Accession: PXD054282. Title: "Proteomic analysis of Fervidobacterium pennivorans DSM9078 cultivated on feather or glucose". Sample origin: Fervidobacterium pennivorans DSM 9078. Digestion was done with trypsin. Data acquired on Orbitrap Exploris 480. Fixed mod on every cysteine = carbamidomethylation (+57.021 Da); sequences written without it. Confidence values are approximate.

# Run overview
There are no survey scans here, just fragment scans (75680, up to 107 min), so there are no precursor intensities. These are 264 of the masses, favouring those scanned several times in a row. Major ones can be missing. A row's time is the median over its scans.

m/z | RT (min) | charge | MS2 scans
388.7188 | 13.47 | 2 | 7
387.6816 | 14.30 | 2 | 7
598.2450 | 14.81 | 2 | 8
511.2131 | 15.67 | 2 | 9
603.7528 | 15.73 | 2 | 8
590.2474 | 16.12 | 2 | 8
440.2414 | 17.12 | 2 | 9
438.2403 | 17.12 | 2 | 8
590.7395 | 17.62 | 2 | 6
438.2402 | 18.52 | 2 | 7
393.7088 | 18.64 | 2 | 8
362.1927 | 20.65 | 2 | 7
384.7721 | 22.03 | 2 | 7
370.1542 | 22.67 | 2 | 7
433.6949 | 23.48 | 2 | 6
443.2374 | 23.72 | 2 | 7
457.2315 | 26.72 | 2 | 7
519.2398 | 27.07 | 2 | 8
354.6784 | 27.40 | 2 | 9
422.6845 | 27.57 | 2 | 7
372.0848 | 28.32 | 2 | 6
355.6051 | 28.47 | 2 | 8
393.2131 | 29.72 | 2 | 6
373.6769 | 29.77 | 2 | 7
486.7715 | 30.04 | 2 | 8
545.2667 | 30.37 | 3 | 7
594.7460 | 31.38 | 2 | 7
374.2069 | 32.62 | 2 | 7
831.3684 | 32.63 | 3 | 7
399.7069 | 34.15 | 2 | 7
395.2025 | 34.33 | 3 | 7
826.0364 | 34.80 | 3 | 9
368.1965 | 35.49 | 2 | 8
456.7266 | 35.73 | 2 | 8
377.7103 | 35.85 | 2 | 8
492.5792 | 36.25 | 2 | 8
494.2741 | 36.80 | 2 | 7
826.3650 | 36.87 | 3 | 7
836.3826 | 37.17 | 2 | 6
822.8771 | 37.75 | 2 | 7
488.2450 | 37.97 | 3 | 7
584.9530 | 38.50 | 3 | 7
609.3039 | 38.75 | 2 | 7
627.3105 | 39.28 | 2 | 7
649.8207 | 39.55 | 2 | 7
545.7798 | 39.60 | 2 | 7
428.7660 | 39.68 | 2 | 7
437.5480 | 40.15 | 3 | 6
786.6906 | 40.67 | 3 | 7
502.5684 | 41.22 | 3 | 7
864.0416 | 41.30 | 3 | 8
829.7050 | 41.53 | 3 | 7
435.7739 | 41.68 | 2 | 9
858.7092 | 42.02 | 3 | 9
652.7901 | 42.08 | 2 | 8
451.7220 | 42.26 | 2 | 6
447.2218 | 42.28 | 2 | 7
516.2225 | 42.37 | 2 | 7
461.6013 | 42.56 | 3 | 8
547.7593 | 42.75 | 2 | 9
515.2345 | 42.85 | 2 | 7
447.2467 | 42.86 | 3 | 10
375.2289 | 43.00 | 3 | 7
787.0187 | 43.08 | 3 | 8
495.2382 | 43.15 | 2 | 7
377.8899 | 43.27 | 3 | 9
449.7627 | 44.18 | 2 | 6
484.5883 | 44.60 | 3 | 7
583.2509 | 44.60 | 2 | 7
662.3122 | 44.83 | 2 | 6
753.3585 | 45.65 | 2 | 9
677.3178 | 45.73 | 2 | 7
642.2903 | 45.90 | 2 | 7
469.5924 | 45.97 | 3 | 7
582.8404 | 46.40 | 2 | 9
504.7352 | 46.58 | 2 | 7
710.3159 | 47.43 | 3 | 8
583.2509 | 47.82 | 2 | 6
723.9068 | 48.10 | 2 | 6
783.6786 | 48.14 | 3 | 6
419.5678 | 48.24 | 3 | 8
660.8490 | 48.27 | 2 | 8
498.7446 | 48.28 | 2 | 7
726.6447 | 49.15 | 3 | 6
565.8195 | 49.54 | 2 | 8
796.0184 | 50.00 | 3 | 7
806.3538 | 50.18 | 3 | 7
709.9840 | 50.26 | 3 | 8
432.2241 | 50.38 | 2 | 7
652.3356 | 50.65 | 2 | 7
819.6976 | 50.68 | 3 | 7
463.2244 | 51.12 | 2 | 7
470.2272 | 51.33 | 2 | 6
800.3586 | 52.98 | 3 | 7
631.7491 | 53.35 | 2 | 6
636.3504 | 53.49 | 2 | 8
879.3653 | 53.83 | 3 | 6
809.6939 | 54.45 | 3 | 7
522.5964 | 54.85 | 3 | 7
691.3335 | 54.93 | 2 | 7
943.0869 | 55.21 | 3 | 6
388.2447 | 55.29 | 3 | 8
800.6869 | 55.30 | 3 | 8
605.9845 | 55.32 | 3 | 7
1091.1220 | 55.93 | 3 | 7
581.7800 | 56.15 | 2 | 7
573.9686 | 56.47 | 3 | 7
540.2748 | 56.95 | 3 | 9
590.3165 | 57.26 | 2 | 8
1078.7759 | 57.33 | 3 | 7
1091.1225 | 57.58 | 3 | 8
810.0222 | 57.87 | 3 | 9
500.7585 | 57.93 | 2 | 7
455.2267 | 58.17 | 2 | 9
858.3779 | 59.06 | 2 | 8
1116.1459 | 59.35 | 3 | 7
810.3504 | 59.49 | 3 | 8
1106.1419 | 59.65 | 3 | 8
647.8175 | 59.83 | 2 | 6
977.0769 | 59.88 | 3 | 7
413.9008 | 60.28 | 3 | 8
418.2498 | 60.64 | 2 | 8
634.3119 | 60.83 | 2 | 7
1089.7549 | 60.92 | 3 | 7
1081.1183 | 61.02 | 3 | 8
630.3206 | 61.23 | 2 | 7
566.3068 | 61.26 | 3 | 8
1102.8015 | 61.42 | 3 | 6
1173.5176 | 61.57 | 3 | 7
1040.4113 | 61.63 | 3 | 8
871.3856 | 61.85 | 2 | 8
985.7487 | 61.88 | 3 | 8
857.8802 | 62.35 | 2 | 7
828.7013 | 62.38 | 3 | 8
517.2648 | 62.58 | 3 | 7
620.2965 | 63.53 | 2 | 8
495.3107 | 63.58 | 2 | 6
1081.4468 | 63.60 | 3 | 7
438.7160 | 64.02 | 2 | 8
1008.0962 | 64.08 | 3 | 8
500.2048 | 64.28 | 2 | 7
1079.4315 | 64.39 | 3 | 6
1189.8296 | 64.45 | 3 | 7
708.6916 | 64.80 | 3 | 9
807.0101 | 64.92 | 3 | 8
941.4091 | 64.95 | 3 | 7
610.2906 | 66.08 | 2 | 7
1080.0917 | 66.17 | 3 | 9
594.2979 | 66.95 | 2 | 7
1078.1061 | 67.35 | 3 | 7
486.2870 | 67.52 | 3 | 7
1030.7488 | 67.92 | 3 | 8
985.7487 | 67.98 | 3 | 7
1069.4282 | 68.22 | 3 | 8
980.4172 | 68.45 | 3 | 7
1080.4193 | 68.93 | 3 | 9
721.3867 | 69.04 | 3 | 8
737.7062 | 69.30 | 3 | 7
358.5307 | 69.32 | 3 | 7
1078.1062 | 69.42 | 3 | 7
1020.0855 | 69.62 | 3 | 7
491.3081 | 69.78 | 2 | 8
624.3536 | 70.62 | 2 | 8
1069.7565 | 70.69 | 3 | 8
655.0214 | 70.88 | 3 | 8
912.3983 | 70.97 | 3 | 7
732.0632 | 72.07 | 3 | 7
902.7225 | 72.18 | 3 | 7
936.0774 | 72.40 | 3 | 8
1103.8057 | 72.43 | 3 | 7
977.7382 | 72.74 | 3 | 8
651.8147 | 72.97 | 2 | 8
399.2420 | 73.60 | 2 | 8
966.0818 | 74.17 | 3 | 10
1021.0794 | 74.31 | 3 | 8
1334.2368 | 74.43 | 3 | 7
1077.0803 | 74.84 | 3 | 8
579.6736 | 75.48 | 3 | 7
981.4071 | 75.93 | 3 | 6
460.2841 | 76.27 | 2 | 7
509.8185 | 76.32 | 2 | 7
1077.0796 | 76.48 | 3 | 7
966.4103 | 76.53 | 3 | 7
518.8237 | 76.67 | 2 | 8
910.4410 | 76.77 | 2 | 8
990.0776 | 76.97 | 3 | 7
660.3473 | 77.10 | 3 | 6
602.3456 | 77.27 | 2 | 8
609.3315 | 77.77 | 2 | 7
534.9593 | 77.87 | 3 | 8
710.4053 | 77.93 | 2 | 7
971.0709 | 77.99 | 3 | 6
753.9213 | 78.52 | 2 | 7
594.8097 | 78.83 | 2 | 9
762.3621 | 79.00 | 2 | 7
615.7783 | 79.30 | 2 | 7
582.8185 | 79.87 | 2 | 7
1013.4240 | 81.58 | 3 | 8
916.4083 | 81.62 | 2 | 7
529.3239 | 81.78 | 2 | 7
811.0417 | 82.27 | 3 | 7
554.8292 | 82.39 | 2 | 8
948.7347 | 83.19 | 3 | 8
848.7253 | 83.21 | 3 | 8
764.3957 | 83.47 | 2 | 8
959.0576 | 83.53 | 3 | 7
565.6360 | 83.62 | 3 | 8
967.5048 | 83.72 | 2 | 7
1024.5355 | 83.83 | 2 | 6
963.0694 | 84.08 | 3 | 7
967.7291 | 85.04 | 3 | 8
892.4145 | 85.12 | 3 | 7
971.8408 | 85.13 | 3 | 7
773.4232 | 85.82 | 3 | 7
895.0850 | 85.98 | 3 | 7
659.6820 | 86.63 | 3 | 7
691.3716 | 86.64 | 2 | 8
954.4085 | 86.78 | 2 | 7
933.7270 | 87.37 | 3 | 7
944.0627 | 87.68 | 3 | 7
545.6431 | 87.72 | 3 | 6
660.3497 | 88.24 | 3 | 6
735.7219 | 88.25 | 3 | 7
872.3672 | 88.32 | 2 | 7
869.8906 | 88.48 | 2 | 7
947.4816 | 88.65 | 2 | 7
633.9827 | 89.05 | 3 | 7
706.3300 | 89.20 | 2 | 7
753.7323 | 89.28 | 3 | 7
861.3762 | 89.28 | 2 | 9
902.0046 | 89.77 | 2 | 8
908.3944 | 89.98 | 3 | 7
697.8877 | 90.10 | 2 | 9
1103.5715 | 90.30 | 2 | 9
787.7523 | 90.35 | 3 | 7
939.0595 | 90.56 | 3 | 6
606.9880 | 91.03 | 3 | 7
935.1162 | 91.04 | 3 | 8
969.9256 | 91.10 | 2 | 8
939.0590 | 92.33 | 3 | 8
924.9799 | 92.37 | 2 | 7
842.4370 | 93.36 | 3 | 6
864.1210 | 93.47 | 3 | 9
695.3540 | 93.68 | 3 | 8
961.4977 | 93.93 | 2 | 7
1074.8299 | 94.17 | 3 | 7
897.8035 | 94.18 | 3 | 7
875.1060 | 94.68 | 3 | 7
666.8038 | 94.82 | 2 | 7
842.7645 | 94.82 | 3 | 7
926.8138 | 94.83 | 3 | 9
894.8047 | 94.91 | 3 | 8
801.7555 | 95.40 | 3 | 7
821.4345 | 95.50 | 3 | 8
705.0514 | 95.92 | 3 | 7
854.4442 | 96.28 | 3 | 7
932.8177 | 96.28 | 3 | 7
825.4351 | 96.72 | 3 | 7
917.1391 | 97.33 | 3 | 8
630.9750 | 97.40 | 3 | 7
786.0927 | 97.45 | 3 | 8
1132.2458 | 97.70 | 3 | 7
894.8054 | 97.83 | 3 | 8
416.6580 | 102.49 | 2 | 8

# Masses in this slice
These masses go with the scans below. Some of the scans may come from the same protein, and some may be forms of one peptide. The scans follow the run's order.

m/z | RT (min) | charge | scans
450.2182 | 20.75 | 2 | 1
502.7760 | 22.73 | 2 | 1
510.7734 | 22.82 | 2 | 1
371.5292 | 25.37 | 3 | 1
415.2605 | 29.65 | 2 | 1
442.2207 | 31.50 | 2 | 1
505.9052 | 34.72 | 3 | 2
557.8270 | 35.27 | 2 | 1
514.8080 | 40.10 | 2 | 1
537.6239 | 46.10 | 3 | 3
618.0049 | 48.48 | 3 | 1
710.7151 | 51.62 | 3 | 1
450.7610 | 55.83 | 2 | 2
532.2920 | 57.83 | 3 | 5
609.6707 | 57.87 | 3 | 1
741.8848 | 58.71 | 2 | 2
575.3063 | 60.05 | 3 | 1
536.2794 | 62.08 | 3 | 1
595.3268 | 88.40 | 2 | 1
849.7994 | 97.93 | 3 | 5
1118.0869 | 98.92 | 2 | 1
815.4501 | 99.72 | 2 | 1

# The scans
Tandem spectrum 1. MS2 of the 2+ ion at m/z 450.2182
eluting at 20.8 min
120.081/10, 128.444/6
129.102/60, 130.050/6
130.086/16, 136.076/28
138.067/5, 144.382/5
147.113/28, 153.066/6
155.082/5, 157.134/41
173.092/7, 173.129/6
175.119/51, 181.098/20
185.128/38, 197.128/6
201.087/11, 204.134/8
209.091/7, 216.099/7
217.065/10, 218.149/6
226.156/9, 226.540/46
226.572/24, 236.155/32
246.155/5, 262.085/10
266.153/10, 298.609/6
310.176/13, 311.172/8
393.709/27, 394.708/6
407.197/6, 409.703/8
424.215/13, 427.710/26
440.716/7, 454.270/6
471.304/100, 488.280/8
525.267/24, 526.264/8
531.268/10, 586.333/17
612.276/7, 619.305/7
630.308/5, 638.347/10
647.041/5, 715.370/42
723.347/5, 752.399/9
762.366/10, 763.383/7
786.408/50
Leading candidate: M[+15.9949]NLTNYK
Estimated confidence: 99%
From: glutamate formimidoyltransferase (Ferpe_1011, H9UC77)
Fragment ions: 129.102 is y1-H2O, 147.113 is y1, 136.076 is imm. Y, 525.267 is y4, 130.086 is y1-NH3, 310.176 is y2, 424.215 is y3, 262.085 is b2, 638.347 is y5, 752.399 is y6, 311.172 is b3-CH4SO, 526.264 is b5-CH4SO, 407.197 is y3-NH3

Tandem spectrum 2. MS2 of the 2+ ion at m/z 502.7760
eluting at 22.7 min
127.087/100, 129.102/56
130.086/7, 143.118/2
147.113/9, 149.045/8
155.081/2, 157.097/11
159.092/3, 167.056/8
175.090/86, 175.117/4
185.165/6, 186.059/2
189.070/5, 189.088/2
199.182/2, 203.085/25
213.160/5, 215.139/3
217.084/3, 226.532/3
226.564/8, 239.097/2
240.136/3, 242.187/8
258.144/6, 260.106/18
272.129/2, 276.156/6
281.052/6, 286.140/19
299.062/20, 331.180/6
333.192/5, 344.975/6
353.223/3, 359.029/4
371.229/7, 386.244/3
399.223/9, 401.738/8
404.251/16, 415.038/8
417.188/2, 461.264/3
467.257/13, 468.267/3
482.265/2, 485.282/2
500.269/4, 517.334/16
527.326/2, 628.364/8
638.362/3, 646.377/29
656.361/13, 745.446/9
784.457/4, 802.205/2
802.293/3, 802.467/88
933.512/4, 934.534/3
Leading candidate: AMGVELKEK
Estimated confidence: 99%
From: glutamate formimidoyltransferase (Ferpe_1011, H9UC77)
Fragment ions: 802.467 is y7, 175.090 is a2, 129.102 is y1-H2O, 646.377 is y5, 203.085 is b2, 286.140 is GVE internal, 260.106 is b3, 517.334 is y4, 404.251 is y3, 467.257 is y8 2+, 157.097 is GV internal, 147.113 is y1, 399.223 is GVEL internal, 745.446 is y6, 242.187 is LK internal, 628.364 is y5-H2O, 401.738 is y7 2+, 371.229 is ELK internal, 130.086 is y1-NH3, 276.156 is y2, 258.144 is y2-H2O, 189.070 is MG internal, 933.512 is y8, 500.269 is ELKE internal, 784.457 is y7-H2O, 386.244 is y3-H2O

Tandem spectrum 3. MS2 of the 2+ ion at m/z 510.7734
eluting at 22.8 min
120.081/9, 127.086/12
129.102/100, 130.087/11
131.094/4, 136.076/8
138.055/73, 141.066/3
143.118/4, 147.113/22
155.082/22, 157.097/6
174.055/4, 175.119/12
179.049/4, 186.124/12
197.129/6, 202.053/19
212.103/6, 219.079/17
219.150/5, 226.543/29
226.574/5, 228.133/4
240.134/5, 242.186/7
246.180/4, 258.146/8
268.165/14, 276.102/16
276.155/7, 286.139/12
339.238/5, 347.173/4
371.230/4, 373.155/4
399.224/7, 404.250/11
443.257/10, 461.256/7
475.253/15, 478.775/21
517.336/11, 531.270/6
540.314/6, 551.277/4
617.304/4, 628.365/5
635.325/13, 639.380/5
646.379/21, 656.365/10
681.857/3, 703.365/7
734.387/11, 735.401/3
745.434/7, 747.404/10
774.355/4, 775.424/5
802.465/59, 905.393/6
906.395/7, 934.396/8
Against scan 2, the neutral mass is about 15.99 Da heavier. Shared peaks include that scan's y1, y2, y3, y4, y5, y6 and y7. Moved by the same mass, divided by the ion's charge: scan 2's b2 to 219.079, b3 to 276.102, y8 2+ to 475.253.
Leading candidate: AM[+15.9949]GVELKEK
Estimated confidence: 99%
From: glutamate formimidoyltransferase (Ferpe_1011, H9UC77)
Fragment ions: 129.102 is y1-H2O, 802.465 is y7, 155.082 is b2-CH4SO, 147.113 is y1, 646.379 is y5, 478.775 is precursor-CH4SO 2+, 219.079 is b2, 276.102 is b3, 475.253 is y8 2+, 286.139 is GVE internal, 404.250 is y3, 517.336 is y4, 130.087 is y1-NH3, 443.257 is y8-CH4SO 2+, 258.146 is y2-H2O, 276.155 is y2, 399.224 is GVEL internal, 745.434 is y6, 212.103 is b3-CH4SO, 628.365 is y5-H2O, 617.304 is b6, 371.230 is ELK internal

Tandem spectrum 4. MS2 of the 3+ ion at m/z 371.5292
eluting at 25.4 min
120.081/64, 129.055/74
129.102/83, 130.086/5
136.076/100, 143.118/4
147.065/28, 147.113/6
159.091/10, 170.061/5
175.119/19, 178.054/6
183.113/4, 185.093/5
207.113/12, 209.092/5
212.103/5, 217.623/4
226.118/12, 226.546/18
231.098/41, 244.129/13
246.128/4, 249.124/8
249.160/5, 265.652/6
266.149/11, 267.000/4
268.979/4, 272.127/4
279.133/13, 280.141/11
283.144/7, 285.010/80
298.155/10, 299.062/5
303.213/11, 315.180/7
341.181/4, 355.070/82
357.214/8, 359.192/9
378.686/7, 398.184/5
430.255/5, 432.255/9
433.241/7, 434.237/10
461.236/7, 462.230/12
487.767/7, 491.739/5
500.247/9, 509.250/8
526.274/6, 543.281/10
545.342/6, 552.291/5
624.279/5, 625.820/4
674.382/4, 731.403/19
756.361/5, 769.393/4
Leading candidate: IKDPNWKPD
Estimated confidence: 50%
From: glutamate formimidoyltransferase (Ferpe_1011, H9UC77), if the peptide is right
Fragment ions: 231.098 is y2, 159.091 is imm. W, 500.247 is y8 2+, 359.192 is y3, 357.214 is b3, 378.686 is y6 2+, 756.361 is y6, 491.739 is y8-NH3 2+, 341.181 is y3-H2O

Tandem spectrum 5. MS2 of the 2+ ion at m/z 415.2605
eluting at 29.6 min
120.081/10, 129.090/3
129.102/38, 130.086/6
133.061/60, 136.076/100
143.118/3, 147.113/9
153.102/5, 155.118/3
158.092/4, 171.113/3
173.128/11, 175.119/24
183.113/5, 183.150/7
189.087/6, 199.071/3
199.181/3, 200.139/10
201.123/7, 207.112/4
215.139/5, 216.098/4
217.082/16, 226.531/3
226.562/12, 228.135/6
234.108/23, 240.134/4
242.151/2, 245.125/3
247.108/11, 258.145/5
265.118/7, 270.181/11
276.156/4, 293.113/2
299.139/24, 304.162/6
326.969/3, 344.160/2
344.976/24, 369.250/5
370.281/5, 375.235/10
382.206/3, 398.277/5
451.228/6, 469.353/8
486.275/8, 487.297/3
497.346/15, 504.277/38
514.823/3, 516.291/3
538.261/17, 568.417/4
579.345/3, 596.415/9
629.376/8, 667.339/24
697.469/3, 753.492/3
Leading candidate: none found

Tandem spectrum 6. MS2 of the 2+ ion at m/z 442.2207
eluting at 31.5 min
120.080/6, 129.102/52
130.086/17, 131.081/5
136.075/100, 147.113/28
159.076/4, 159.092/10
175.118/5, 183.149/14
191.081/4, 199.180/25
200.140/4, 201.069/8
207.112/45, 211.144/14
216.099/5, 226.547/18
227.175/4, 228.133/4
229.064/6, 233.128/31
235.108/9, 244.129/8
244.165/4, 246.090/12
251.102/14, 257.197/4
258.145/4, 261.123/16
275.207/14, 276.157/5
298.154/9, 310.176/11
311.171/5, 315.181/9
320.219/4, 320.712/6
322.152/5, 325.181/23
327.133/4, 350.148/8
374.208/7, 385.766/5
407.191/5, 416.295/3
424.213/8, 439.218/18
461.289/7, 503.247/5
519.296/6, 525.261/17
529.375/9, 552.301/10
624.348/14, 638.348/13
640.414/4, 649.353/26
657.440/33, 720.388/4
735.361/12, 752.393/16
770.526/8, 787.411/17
Against scan 1, this peptide measures about 16.00 Da lighter. Shared peaks include that scan's y1, y2, y3, y4, y5 and y6. Shifted by that mass: that scan's b2 to 246.090.
Leading candidate: MNLTNYK
Estimated confidence: 99%
From: glutamate formimidoyltransferase (Ferpe_1011, H9UC77)
Fragment ions: 136.075 is imm. Y, 129.102 is y1-H2O, 147.113 is y1, 130.086 is y1-NH3, 525.261 is y4, 752.393 is y6, 638.348 is y5, 735.361 is y6-NH3, 246.090 is b2, 310.176 is y2, 424.213 is y3, 229.064 is b2-NH3, 407.191 is y3-NH3

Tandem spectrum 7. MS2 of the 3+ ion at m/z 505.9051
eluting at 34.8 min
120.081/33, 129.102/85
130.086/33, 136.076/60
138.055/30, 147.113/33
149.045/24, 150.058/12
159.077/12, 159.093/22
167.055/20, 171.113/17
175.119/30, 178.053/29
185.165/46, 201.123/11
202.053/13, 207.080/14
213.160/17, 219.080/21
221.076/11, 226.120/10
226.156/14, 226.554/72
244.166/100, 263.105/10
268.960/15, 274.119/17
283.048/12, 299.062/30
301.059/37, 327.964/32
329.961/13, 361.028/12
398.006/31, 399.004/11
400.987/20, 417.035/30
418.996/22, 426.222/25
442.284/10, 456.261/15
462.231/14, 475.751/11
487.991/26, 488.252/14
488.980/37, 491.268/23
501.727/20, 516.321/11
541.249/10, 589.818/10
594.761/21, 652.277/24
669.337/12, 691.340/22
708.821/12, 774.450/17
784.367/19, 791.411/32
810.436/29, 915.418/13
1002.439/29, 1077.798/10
Leading candidate: VLDWSMDKDHNR
Estimated confidence: 99%
From: glutamate formimidoyltransferase (Ferpe_1011, H9UC77)
Fragment ions: 185.165 is a2, 175.119 is y1, 1002.439 is y8, 426.222 is y3, 652.277 is y10 2+, 159.093 is imm. W, 594.761 is y9 2+, 501.727 is y8 2+, 784.367 is y6, 213.160 is b2, 915.418 is y7, 669.337 is y5, 708.821 is y11 2+, 541.249 is y4

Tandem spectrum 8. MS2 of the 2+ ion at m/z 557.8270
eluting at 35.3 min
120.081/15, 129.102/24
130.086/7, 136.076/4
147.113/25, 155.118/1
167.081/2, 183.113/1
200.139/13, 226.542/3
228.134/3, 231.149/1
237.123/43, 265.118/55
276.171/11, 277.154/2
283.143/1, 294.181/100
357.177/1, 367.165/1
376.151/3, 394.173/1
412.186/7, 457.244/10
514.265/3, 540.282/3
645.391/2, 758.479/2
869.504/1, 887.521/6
Leading candidate: NIEIADKIAK
Estimated confidence: 90%
From: glutamate formimidoyltransferase (Ferpe_1011, H9UC77)
Fragment ions: 147.113 is y1, 129.102 is y1-H2O, 200.139 is a2, 130.086 is y1-NH3, 887.521 is y8, 228.134 is b2, 758.479 is y7, 645.391 is y6, 869.504 is y8-H2O, 357.177 is b3

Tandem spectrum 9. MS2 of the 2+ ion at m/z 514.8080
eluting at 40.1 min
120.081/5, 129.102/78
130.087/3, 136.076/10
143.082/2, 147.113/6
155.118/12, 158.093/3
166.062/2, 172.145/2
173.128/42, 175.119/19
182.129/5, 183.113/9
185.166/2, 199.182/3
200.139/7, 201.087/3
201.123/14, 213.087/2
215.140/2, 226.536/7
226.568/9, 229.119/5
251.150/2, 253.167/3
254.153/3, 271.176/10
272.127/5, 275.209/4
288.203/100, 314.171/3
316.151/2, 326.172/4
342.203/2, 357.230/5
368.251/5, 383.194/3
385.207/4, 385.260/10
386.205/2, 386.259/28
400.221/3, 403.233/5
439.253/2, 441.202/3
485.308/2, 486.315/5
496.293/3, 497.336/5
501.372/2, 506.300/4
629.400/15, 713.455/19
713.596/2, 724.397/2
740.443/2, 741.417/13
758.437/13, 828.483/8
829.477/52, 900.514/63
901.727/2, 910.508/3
Leading candidate: KAAELIDLR
Estimated confidence: 99%
From: glutamate formimidoyltransferase (Ferpe_1011, H9UC77)
Fragment ions: 288.203 is y2, 900.514 is y8, 829.477 is y7, 175.119 is y1, 629.400 is y5, 758.437 is y6, 741.417 is b7, 271.176 is b3, 183.113 is b2-NH3, 200.139 is b2, 403.233 is y3, 182.129 is b2-H2O, 229.119 is ID internal, 506.300 is precursor-NH3 2+, 385.207 is AAEL internal, 254.153 is b3-NH3, 253.167 is b3-H2O, 158.093 is y1-NH3, 400.221 is b4, 314.171 is AEL internal, 201.087 is AE internal, 383.194 is b4-NH3, 172.145 is a2, 386.205 is y3-NH3, 342.203 is LID internal, 143.082 is AA internal
Looks chimeric with: SLDPDILKK/2 at m/z 514.80, with 147.113 is y1, 201.123 is b2, 275.209 is y2, 316.151 is b3, 501.372 is y4, 713.455 is y6, 828.483 is y7

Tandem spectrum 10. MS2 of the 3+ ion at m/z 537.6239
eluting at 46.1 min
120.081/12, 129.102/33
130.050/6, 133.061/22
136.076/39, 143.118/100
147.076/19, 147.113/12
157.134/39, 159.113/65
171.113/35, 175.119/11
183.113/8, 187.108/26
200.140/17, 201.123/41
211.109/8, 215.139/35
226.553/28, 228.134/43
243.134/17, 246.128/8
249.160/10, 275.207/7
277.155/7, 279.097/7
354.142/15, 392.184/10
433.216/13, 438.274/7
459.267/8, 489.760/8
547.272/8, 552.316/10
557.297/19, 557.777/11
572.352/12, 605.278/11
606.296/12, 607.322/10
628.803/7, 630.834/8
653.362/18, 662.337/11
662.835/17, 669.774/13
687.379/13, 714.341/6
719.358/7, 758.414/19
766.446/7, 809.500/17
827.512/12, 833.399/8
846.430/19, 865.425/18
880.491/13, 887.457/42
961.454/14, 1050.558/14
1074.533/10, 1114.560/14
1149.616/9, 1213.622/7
Leading candidate: GIVQVSM[+15.9949]NLTNYKK
Estimated confidence: 99%
From: glutamate formimidoyltransferase (Ferpe_1011, H9UC77)
Fragment ions: 143.118 is a2, 136.076 is imm. Y, 171.113 is b2, 129.102 is y1-H2O, 653.362 is y5, 662.835 is y11-NH3 2+, 1050.558 is y9-CH4SO, 1114.560 is y9, 880.491 is y7, 147.113 is y1, 662.337 is y11-H2O 2+, 557.777 is y9 2+, 607.322 is y10 2+, 552.316 is y4, 438.274 is y3, 1213.622 is y10, 766.446 is y6, 275.207 is y2, 714.341 is b7-NH3

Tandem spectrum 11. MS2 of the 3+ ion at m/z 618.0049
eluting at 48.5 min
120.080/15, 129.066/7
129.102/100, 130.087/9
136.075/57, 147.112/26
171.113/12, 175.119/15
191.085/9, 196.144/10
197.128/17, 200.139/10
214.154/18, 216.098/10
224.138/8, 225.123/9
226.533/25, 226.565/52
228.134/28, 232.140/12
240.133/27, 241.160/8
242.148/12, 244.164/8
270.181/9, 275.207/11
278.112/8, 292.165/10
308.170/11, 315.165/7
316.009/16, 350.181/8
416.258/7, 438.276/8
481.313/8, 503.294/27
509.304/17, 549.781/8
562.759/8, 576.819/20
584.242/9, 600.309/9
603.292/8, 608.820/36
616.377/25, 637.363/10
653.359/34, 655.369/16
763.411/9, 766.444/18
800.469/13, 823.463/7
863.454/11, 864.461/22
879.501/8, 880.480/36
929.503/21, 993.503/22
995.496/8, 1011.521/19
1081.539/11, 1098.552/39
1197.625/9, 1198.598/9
Against scan 10, this peptide measures about 241.14 Da heavier. Recurring here: that scan's y1, y2, y3, y5, y6 and y7.
Leading candidate: EKGIVQVSMNLTNYKK
Estimated confidence: 99%
From: glutamate formimidoyltransferase (Ferpe_1011, H9UC77)
Fragment ions: 129.102 is y1-H2O, 136.075 is imm. Y, 1098.552 is y9, 880.480 is y7, 653.359 is y5, 240.133 is b2-H2O, 147.112 is y1, 993.503 is y8-H2O, 1011.521 is y8, 766.444 is y6, 509.304 is b5-H2O, 655.369 is b6, 863.454 is y7-NH3, 275.207 is y2, 1081.539 is y9-NH3, 637.363 is b6-H2O, 270.181 is GIV internal, 1197.625 is y10, 130.087 is y1-NH3, 549.781 is y9 2+, 438.276 is y3, 823.463 is b8-H2O, 315.165 is b3

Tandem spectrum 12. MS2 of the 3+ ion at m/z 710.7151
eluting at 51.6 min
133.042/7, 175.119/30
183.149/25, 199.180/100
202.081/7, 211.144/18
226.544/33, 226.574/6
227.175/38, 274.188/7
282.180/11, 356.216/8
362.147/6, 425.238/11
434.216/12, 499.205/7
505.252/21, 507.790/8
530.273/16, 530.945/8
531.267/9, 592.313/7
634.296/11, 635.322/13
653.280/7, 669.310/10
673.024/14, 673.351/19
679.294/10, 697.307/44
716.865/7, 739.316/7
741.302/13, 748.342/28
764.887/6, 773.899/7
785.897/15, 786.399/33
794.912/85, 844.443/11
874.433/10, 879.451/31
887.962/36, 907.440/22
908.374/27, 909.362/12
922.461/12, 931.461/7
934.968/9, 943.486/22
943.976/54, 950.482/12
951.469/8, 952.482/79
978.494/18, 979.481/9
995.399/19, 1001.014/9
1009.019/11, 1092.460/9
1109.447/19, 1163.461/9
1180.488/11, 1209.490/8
Leading candidate: LIESVPNFSEGRREEIVR
Estimated confidence: 90%
From: glutamate formimidoyltransferase (Ferpe_1011, H9UC77)
Fragment ions: 199.180 is a2, 794.912 is y13 2+, 952.482 is y16 2+, 943.976 is y16-NH3 2+, 227.175 is b2, 887.962 is y15 2+, 786.399 is y13-NH3 2+, 879.451 is y15-NH3 2+, 175.119 is y1, 943.486 is y16-H2O 2+, 785.897 is y13-H2O 2+, 635.322 is y16 3+, 425.238 is b4-H2O, 844.443 is y14 2+, 1009.019 is y17 2+, 356.216 is b3, 507.790 is y8 2+, 592.313 is y15 3+, 274.188 is y2

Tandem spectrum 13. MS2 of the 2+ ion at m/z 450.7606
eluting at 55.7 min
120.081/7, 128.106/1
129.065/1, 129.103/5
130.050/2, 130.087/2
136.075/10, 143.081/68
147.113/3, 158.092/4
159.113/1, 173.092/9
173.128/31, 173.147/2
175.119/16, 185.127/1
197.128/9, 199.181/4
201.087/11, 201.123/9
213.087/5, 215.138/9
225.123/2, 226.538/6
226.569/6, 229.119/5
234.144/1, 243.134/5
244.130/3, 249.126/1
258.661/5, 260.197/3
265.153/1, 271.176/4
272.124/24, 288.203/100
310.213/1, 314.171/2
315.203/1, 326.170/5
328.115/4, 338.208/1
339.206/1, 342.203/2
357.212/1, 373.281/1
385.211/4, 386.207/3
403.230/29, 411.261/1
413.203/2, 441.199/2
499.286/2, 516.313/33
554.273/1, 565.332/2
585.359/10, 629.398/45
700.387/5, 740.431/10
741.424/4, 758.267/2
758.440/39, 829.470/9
Compared with scan 9, the neutral mass is about 128.09 Da lighter. Shared peaks include that scan's y1, y2, y3, y5, y6 and y7. Moved by the same mass: scan 9's b3 to 143.081 (b2 here), b4 to 272.124 (b3 here).
Leading candidate: AAELIDLR
Estimated confidence: 99%
From: glutamate formimidoyltransferase (Ferpe_1011, H9UC77)
Fragment ions: 288.203 is y2, 143.081 is b2, 629.398 is y5, 758.440 is y6, 516.313 is y4, 403.230 is y3, 272.124 is b3, 175.119 is y1, 201.087 is AE internal, 740.431 is y6-H2O, 173.092 is AE-CO internal, 215.138 is EL-CO internal, 829.470 is y7, 229.119 is ID internal, 243.134 is EL internal, 258.661 is y4 2+, 271.176 is y2-NH3, 158.092 is y1-NH3, 385.211 is b4, 244.130 is a3, 386.207 is y3-NH3, 225.123 is EL-H2O internal, 314.171 is AEL internal, 499.286 is y4-NH3, 342.203 is LID internal, 315.203 is y5 2+, 357.212 is a4
Looks chimeric with: SLDPDILK/2 at m/z 450.75, with 147.113 is y1, 201.123 is b2, 260.197 is y2, 373.281 is y3, 413.203 is b4, 585.359 is y5, 700.387 is y6

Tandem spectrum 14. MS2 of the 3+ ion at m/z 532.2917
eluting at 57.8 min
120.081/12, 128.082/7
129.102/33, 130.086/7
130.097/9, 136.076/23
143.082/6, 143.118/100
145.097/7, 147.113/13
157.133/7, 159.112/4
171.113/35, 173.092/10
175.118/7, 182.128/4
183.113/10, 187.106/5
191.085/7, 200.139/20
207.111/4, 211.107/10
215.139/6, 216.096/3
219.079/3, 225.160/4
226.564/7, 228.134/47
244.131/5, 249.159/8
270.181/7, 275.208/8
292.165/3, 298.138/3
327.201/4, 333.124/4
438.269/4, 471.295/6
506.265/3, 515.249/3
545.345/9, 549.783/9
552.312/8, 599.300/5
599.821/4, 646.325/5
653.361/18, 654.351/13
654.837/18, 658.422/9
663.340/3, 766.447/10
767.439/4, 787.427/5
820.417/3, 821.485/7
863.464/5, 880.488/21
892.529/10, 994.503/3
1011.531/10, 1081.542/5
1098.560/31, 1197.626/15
Against scan 10, this peptide measures about 16.00 Da lighter. The peaks in common include scan 10's b2, y1, y2, y3, y4, y5, y6 and y7. Shifted by that mass, divided by the ion's charge: scan 10's y9 to 1098.560, y9 2+ to 549.783, y10 to 1197.626.
Leading candidate: GIVQVSMNLTNYKK
Estimated confidence: 99%
From: glutamate formimidoyltransferase (Ferpe_1011, H9UC77)
Fragment ions: 143.118 is a2, 228.134 is VQ internal, 171.113 is b2, 129.102 is y1-H2O, 1098.560 is y9, 136.076 is imm. Y, 880.488 is y7, 200.139 is VQ-CO internal, 653.361 is y5, 654.837 is y11-NH3 2+, 1197.626 is y10, 147.113 is y1, 766.447 is y6, 1011.531 is y8, 549.783 is y9 2+, 552.312 is y4, 275.208 is y2, 270.181 is b3, 130.086 is y1-NH3, 191.085 is SM-CO internal, 215.139 is LT internal, 863.464 is y7-NH3, 187.106 is VS internal, 1081.542 is y9-NH3, 333.124 is SMN internal, 327.201 is VQV internal, 159.112 is VS-CO internal, 438.269 is y3, 292.165 is YK internal, 219.079 is SM internal, 663.340 is y11 2+, 216.096 is TN internal, 506.265 is y8 2+, 994.503 is y8-NH3
Looks chimeric with: TAAYIVAISR/2 at m/z 532.81, with 173.092 is b2, 175.118 is y1, 244.131 is b3, 658.422 is y6, 821.485 is y7, 892.529 is y8

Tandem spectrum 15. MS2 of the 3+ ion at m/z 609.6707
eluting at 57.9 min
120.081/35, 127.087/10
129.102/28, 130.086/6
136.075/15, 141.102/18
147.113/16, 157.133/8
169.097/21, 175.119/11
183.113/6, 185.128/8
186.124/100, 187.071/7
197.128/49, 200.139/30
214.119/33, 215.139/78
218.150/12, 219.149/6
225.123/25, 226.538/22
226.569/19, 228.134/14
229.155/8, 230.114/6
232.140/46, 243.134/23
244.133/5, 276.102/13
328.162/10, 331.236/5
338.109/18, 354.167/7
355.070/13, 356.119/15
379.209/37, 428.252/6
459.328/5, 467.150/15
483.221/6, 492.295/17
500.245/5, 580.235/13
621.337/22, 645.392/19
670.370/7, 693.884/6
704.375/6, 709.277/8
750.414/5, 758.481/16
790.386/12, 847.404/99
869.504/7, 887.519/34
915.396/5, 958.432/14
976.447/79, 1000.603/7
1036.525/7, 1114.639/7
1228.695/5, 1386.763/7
Against scan 8, the neutral mass is about 712.35 Da heavier. The peaks in common include that scan's y1, y6, y7 and y8.
Leading candidate: NVNLGTNNIEIADKIAK
Estimated confidence: 99%
From: glutamate formimidoyltransferase (Ferpe_1011, H9UC77)
Fragment ions: 186.124 is a2, 887.519 is y8, 214.119 is b2, 200.139 is y2-H2O, 129.102 is y1-H2O, 645.392 is y6, 492.295 is y9-NH3 2+, 147.113 is y1, 758.481 is y7, 218.150 is y2, 328.162 is b3, 1000.603 is y9, 1114.639 is y10, 869.504 is y8-H2O, 1386.763 is y13, 130.086 is y1-NH3, 693.884 is y13 2+, 428.252 is IADK internal, 331.236 is y3, 459.328 is y4, 1228.695 is y11

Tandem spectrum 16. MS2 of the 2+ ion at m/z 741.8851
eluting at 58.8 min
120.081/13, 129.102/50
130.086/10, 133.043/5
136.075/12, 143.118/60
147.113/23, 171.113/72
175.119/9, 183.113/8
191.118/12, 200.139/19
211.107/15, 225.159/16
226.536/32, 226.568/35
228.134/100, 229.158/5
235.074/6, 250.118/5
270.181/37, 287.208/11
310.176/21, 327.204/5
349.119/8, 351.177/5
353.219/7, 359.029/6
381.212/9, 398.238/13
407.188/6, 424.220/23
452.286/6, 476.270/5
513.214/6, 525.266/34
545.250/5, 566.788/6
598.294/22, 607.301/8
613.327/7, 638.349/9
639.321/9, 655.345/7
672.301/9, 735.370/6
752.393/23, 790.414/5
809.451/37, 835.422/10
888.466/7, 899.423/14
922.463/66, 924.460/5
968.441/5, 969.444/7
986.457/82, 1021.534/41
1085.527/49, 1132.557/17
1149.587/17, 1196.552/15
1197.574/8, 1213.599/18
Against scan 10, this peptide measures about 128.09 Da lighter. The peaks in common include that scan's b2 and y1. Shifted by that mass: scan 10's y3 to 310.176 (y2 here), y4 to 424.220 (y3 here), y5 to 525.266 (y4 here), y6 to 638.349 (y5 here), y7 to 752.393 (y6 here).
Leading candidate: GIVQVSM[+15.9949]NLTNYK
Estimated confidence: 99%
From: glutamate formimidoyltransferase (Ferpe_1011, H9UC77)
Fragment ions: 228.134 is VQ internal, 986.457 is y8, 171.113 is b2, 922.463 is y8-CH4SO, 143.118 is a2, 129.102 is y1-H2O, 1085.527 is y9, 1021.534 is y9-CH4SO, 270.181 is b3, 525.266 is y4, 424.220 is y3, 147.113 is y1, 752.393 is y6, 598.294 is y10-H2O 2+, 310.176 is y2, 200.139 is VQ-CO internal, 1149.587 is y10-CH4SO, 1196.552 is y10-NH3, 899.423 is y7, 398.238 is b4, 136.075 is imm. Y, 130.086 is y1-NH3, 638.349 is y5, 381.212 is b4-NH3, 349.119 is SM[+15.9949]N internal, 607.301 is y10 2+, 735.370 is y6-NH3, 407.188 is y3-NH3, 235.074 is SM[+15.9949] internal, 968.441 is y8-H2O, 327.204 is VQV internal

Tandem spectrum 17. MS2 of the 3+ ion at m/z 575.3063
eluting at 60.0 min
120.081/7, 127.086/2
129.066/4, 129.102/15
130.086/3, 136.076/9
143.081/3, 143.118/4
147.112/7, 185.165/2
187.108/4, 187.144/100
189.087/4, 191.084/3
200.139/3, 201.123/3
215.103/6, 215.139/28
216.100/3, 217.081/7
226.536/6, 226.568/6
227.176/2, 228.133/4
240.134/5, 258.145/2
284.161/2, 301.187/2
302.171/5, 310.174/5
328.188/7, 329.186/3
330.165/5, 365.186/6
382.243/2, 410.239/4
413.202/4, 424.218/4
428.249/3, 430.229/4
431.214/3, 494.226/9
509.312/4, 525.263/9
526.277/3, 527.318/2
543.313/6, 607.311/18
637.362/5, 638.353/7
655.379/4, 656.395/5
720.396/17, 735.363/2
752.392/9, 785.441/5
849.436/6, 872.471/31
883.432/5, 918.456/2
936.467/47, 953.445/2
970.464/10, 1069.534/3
Compared with scan 11, the neutral mass is about 128.10 Da lighter. Recurring here: that scan's b6 and y1. Shifted by that mass: that scan's y3 to 310.174 (y2 here), y5 to 525.263 (y4 here), y6 to 638.353 (y5 here), y7 to 752.392 (y6 here), y8 to 883.432 (y7 here).
Leading candidate: EKGIVQVSMNLTNYK
Estimated confidence: 99%
From: glutamate formimidoyltransferase (Ferpe_1011, H9UC77)
Fragment ions: 129.102 is y1-H2O, 970.464 is y8, 752.392 is y6, 136.076 is imm. Y, 525.263 is y4, 638.353 is y5, 328.188 is b6 2+, 147.112 is y1, 883.432 is y7, 310.174 is y2, 637.362 is b6-H2O, 240.134 is b2-H2O, 655.379 is b6, 410.239 is b4-H2O, 424.218 is y3, 509.312 is b5-H2O, 1069.534 is y9, 130.086 is y1-NH3, 428.249 is b4, 953.445 is y8-NH3, 527.318 is b5, 258.145 is b2, 735.363 is y6-NH3
Looks chimeric with: TLSEIIEM[+15.9949]AK/2 at m/z 575.80, with 215.139 is b2, 302.171 is b3, 365.186 is y3, 431.214 is b4, 494.226 is y4, 607.311 is y5, 720.396 is y6, 849.436 is y7, 936.467 is y8

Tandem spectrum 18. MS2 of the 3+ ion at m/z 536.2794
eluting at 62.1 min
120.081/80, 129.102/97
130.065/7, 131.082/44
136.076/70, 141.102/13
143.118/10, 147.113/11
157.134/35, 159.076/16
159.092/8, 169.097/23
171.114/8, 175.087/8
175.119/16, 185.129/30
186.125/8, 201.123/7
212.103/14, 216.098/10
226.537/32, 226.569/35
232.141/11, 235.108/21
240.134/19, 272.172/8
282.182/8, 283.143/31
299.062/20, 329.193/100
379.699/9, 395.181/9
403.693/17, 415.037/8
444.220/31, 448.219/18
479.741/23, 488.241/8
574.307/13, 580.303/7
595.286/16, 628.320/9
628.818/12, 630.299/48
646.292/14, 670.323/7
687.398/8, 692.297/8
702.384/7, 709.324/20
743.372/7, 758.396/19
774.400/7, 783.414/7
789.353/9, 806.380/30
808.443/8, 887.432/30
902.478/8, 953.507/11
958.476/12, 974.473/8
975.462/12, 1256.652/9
Leading candidate: MKLIESVPNFSEGR
Estimated confidence: 99%
From: glutamate formimidoyltransferase (Ferpe_1011, H9UC77)
Fragment ions: 120.081 is imm. F, 444.220 is y8-H2O 2+, 887.432 is y8-H2O, 806.380 is y7, 709.324 is y6, 448.219 is y4, 403.693 is y7 2+, 175.119 is y1, 595.286 is y5, 975.462 is y9-NH3, 232.141 is y2, 216.098 is y4-NH3 2+, 789.353 is y7-NH3, 395.181 is y7-NH3 2+, 692.297 is y6-NH3, 974.473 is y9-H2O, 702.384 is b6

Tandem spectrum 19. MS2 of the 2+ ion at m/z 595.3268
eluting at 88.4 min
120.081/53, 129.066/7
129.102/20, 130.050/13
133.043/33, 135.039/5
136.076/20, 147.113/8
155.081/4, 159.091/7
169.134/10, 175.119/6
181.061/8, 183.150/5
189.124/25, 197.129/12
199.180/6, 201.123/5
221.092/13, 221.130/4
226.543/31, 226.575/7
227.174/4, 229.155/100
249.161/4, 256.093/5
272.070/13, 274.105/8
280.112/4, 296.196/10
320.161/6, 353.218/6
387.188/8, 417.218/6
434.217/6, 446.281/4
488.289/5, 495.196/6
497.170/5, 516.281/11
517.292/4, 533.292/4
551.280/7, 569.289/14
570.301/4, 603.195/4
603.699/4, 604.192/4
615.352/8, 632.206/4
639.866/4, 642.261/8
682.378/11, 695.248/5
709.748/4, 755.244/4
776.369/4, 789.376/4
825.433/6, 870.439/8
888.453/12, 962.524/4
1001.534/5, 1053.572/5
Leading candidate: YGVPVVGSEIIG
Estimated confidence: 99%
From: glutamate formimidoyltransferase (Ferpe_1011, H9UC77)
Fragment ions: 189.124 is y2, 136.076 is imm. Y, 221.092 is b2, 888.453 is b9, 516.281 is b5, 870.439 is b9-H2O, 615.352 is b6, 417.218 is b4, 320.161 is b3, 488.289 is a5, 1001.534 is b10

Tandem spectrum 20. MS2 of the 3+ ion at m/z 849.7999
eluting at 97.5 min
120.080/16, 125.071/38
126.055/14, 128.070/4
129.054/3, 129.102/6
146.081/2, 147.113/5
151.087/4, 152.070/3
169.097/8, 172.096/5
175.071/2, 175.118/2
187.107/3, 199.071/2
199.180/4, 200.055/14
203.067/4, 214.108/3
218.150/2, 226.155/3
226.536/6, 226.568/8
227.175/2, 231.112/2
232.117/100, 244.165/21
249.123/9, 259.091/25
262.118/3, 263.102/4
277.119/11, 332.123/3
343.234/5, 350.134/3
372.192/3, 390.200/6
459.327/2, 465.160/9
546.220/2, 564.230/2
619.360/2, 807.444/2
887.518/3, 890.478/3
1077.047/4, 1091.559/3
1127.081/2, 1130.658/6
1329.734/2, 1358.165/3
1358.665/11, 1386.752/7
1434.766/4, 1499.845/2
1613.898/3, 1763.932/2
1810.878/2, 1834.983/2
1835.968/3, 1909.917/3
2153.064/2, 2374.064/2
Compared with scan 15, the neutral mass is about 720.39 Da heavier. Shared peaks include scan 15's y1, y2, y4, y8 and y13.
Leading candidate: EFLIAFNVNLGTNNIEIADKIAK
Estimated confidence: 90%
From: glutamate formimidoyltransferase (Ferpe_1011, H9UC77)
Fragment ions: 120.080 is imm. F, 277.119 is b2, 249.123 is a2, 1386.752 is y13, 390.200 is b3, 129.102 is y1-H2O, 147.113 is y1, 372.192 is b3-H2O, 887.518 is y8, 218.150 is y2, 1329.734 is y12, 1499.845 is y14, 459.327 is y4, 807.444 is y15 2+

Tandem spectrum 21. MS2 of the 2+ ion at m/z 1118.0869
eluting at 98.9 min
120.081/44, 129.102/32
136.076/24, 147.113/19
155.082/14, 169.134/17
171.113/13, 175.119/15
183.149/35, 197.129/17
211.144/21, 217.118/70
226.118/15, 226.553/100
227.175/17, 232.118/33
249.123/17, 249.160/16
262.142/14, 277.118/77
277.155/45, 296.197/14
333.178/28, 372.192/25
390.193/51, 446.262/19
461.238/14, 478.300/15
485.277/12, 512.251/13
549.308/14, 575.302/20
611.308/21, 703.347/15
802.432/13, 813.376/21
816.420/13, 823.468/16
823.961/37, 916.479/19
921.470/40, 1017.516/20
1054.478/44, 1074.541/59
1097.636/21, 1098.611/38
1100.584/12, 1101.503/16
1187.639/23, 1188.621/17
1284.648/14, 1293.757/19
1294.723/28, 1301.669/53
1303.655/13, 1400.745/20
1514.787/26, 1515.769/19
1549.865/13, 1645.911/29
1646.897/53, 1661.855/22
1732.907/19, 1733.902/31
Against scan 20, this peptide measures about 312.22 Da lighter. Shared peaks include scan 20's b2 and y1. Moved by the same mass: that scan's y8 to 575.302 (y5 here), y12 to 1017.516 (y9 here), y13 to 1074.541 (y10 here), y14 to 1187.639 (y11 here).
Leading candidate: EFLIAFNVNLGTNNIEIADK
Estimated confidence: 99%
From: glutamate formimidoyltransferase (Ferpe_1011, H9UC77)
Fragment ions: 277.118 is b2, 1074.541 is y10, 1301.669 is y12, 120.081 is imm. F, 129.102 is y1-H2O, 1733.902 is y16 isotope, 333.178 is y3, 1514.787 is y14, 372.192 is b3-H2O, 1187.639 is y11, 1661.855 is y15, 1017.516 is y9, 575.302 is y5, 1400.745 is y13, 1732.907 is y16, 147.113 is y1, 916.479 is y8, 446.262 is y4, 249.123 is a2, 262.142 is y2, 1284.648 is y12-NH3, 802.432 is y7, 485.277 is b4-H2O

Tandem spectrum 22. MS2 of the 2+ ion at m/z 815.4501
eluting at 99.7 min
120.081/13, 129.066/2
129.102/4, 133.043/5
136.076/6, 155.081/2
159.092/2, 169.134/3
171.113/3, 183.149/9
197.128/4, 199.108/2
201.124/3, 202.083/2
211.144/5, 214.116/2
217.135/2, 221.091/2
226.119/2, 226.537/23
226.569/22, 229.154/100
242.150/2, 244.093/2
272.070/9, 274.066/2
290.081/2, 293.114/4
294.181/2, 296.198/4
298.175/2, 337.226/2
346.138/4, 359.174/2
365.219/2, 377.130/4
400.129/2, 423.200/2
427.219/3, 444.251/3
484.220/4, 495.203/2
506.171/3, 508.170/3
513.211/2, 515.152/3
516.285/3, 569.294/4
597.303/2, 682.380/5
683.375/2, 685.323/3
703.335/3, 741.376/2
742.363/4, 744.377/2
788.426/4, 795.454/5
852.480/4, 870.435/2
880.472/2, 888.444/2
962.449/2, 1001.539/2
Compared with scan 19, the neutral mass is about 440.25 Da heavier. Shared peaks include that scan's b2, b5, b9 and b10.
Leading candidate: YGVPVVGSEIIGMVPL
Estimated confidence: 75%
From: glutamate formimidoyltransferase (Ferpe_1011, H9UC77), if the peptide is right
Fragment ions: 229.154 is y2, 136.076 is imm. Y, 211.144 is y2-H2O, 569.294 is PVVGSE internal, 296.198 is VPV internal, 516.285 is b5, 1001.539 is b10, 888.444 is b9, 870.435 is b9-H2O, 221.091 is b2

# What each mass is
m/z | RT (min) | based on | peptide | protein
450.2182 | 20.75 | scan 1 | M[+15.9949]NLTNYK | glutamate formimidoyltransferase (H9UC77)
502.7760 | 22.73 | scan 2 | AMGVELKEK | glutamate formimidoyltransferase (H9UC77)
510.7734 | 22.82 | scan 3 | AM[+15.9949]GVELKEK | glutamate formimidoyltransferase (H9UC77)
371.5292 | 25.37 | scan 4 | IKDPNWKPD (only a guess) | glutamate formimidoyltransferase (H9UC77), if the peptide is right
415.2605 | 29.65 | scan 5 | no label | -
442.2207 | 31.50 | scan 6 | MNLTNYK | glutamate formimidoyltransferase (H9UC77)
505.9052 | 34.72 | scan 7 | VLDWSMDKDHNR | glutamate formimidoyltransferase (H9UC77)
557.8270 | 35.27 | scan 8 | NIEIADKIAK | glutamate formimidoyltransferase (H9UC77)
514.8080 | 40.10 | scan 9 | KAAELIDLR | glutamate formimidoyltransferase (H9UC77)
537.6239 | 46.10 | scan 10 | GIVQVSM[+15.9949]NLTNYKK | glutamate formimidoyltransferase (H9UC77)
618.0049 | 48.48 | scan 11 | EKGIVQVSMNLTNYKK | glutamate formimidoyltransferase (H9UC77)
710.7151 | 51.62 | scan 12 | LIESVPNFSEGRREEIVR | glutamate formimidoyltransferase (H9UC77)
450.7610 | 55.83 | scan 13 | AAELIDLR | glutamate formimidoyltransferase (H9UC77)
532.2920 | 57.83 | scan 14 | GIVQVSMNLTNYKK | glutamate formimidoyltransferase (H9UC77)
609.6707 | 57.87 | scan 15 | NVNLGTNNIEIADKIAK | glutamate formimidoyltransferase (H9UC77)
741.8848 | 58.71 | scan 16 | GIVQVSM[+15.9949]NLTNYK | glutamate formimidoyltransferase (H9UC77)
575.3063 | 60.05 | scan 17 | EKGIVQVSMNLTNYK | glutamate formimidoyltransferase (H9UC77)
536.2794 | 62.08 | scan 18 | MKLIESVPNFSEGR | glutamate formimidoyltransferase (H9UC77)
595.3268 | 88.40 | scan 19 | YGVPVVGSEIIG | glutamate formimidoyltransferase (H9UC77)
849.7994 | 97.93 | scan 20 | EFLIAFNVNLGTNNIEIADKIAK | glutamate formimidoyltransferase (H9UC77)
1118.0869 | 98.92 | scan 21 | EFLIAFNVNLGTNNIEIADK | glutamate formimidoyltransferase (H9UC77)
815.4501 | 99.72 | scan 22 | YGVPVVGSEIIGMVPL (uncertain) | glutamate formimidoyltransferase (H9UC77), if the peptide is right

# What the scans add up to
- Scans 1, 2, 3, 6, 7, 8, 9, 10, 11, 12, 13, 14, 15, 16, 17, 18, 19, 20 and 21: 16 peptides of glutamate formimidoyltransferase (Ferpe_1011, H9UC77). These scans cover residues 1-20, 34-45, 67-75, 179-201, 215-237 and 254-265 of its 304 residues. Scans 4 and 22 may belong here too.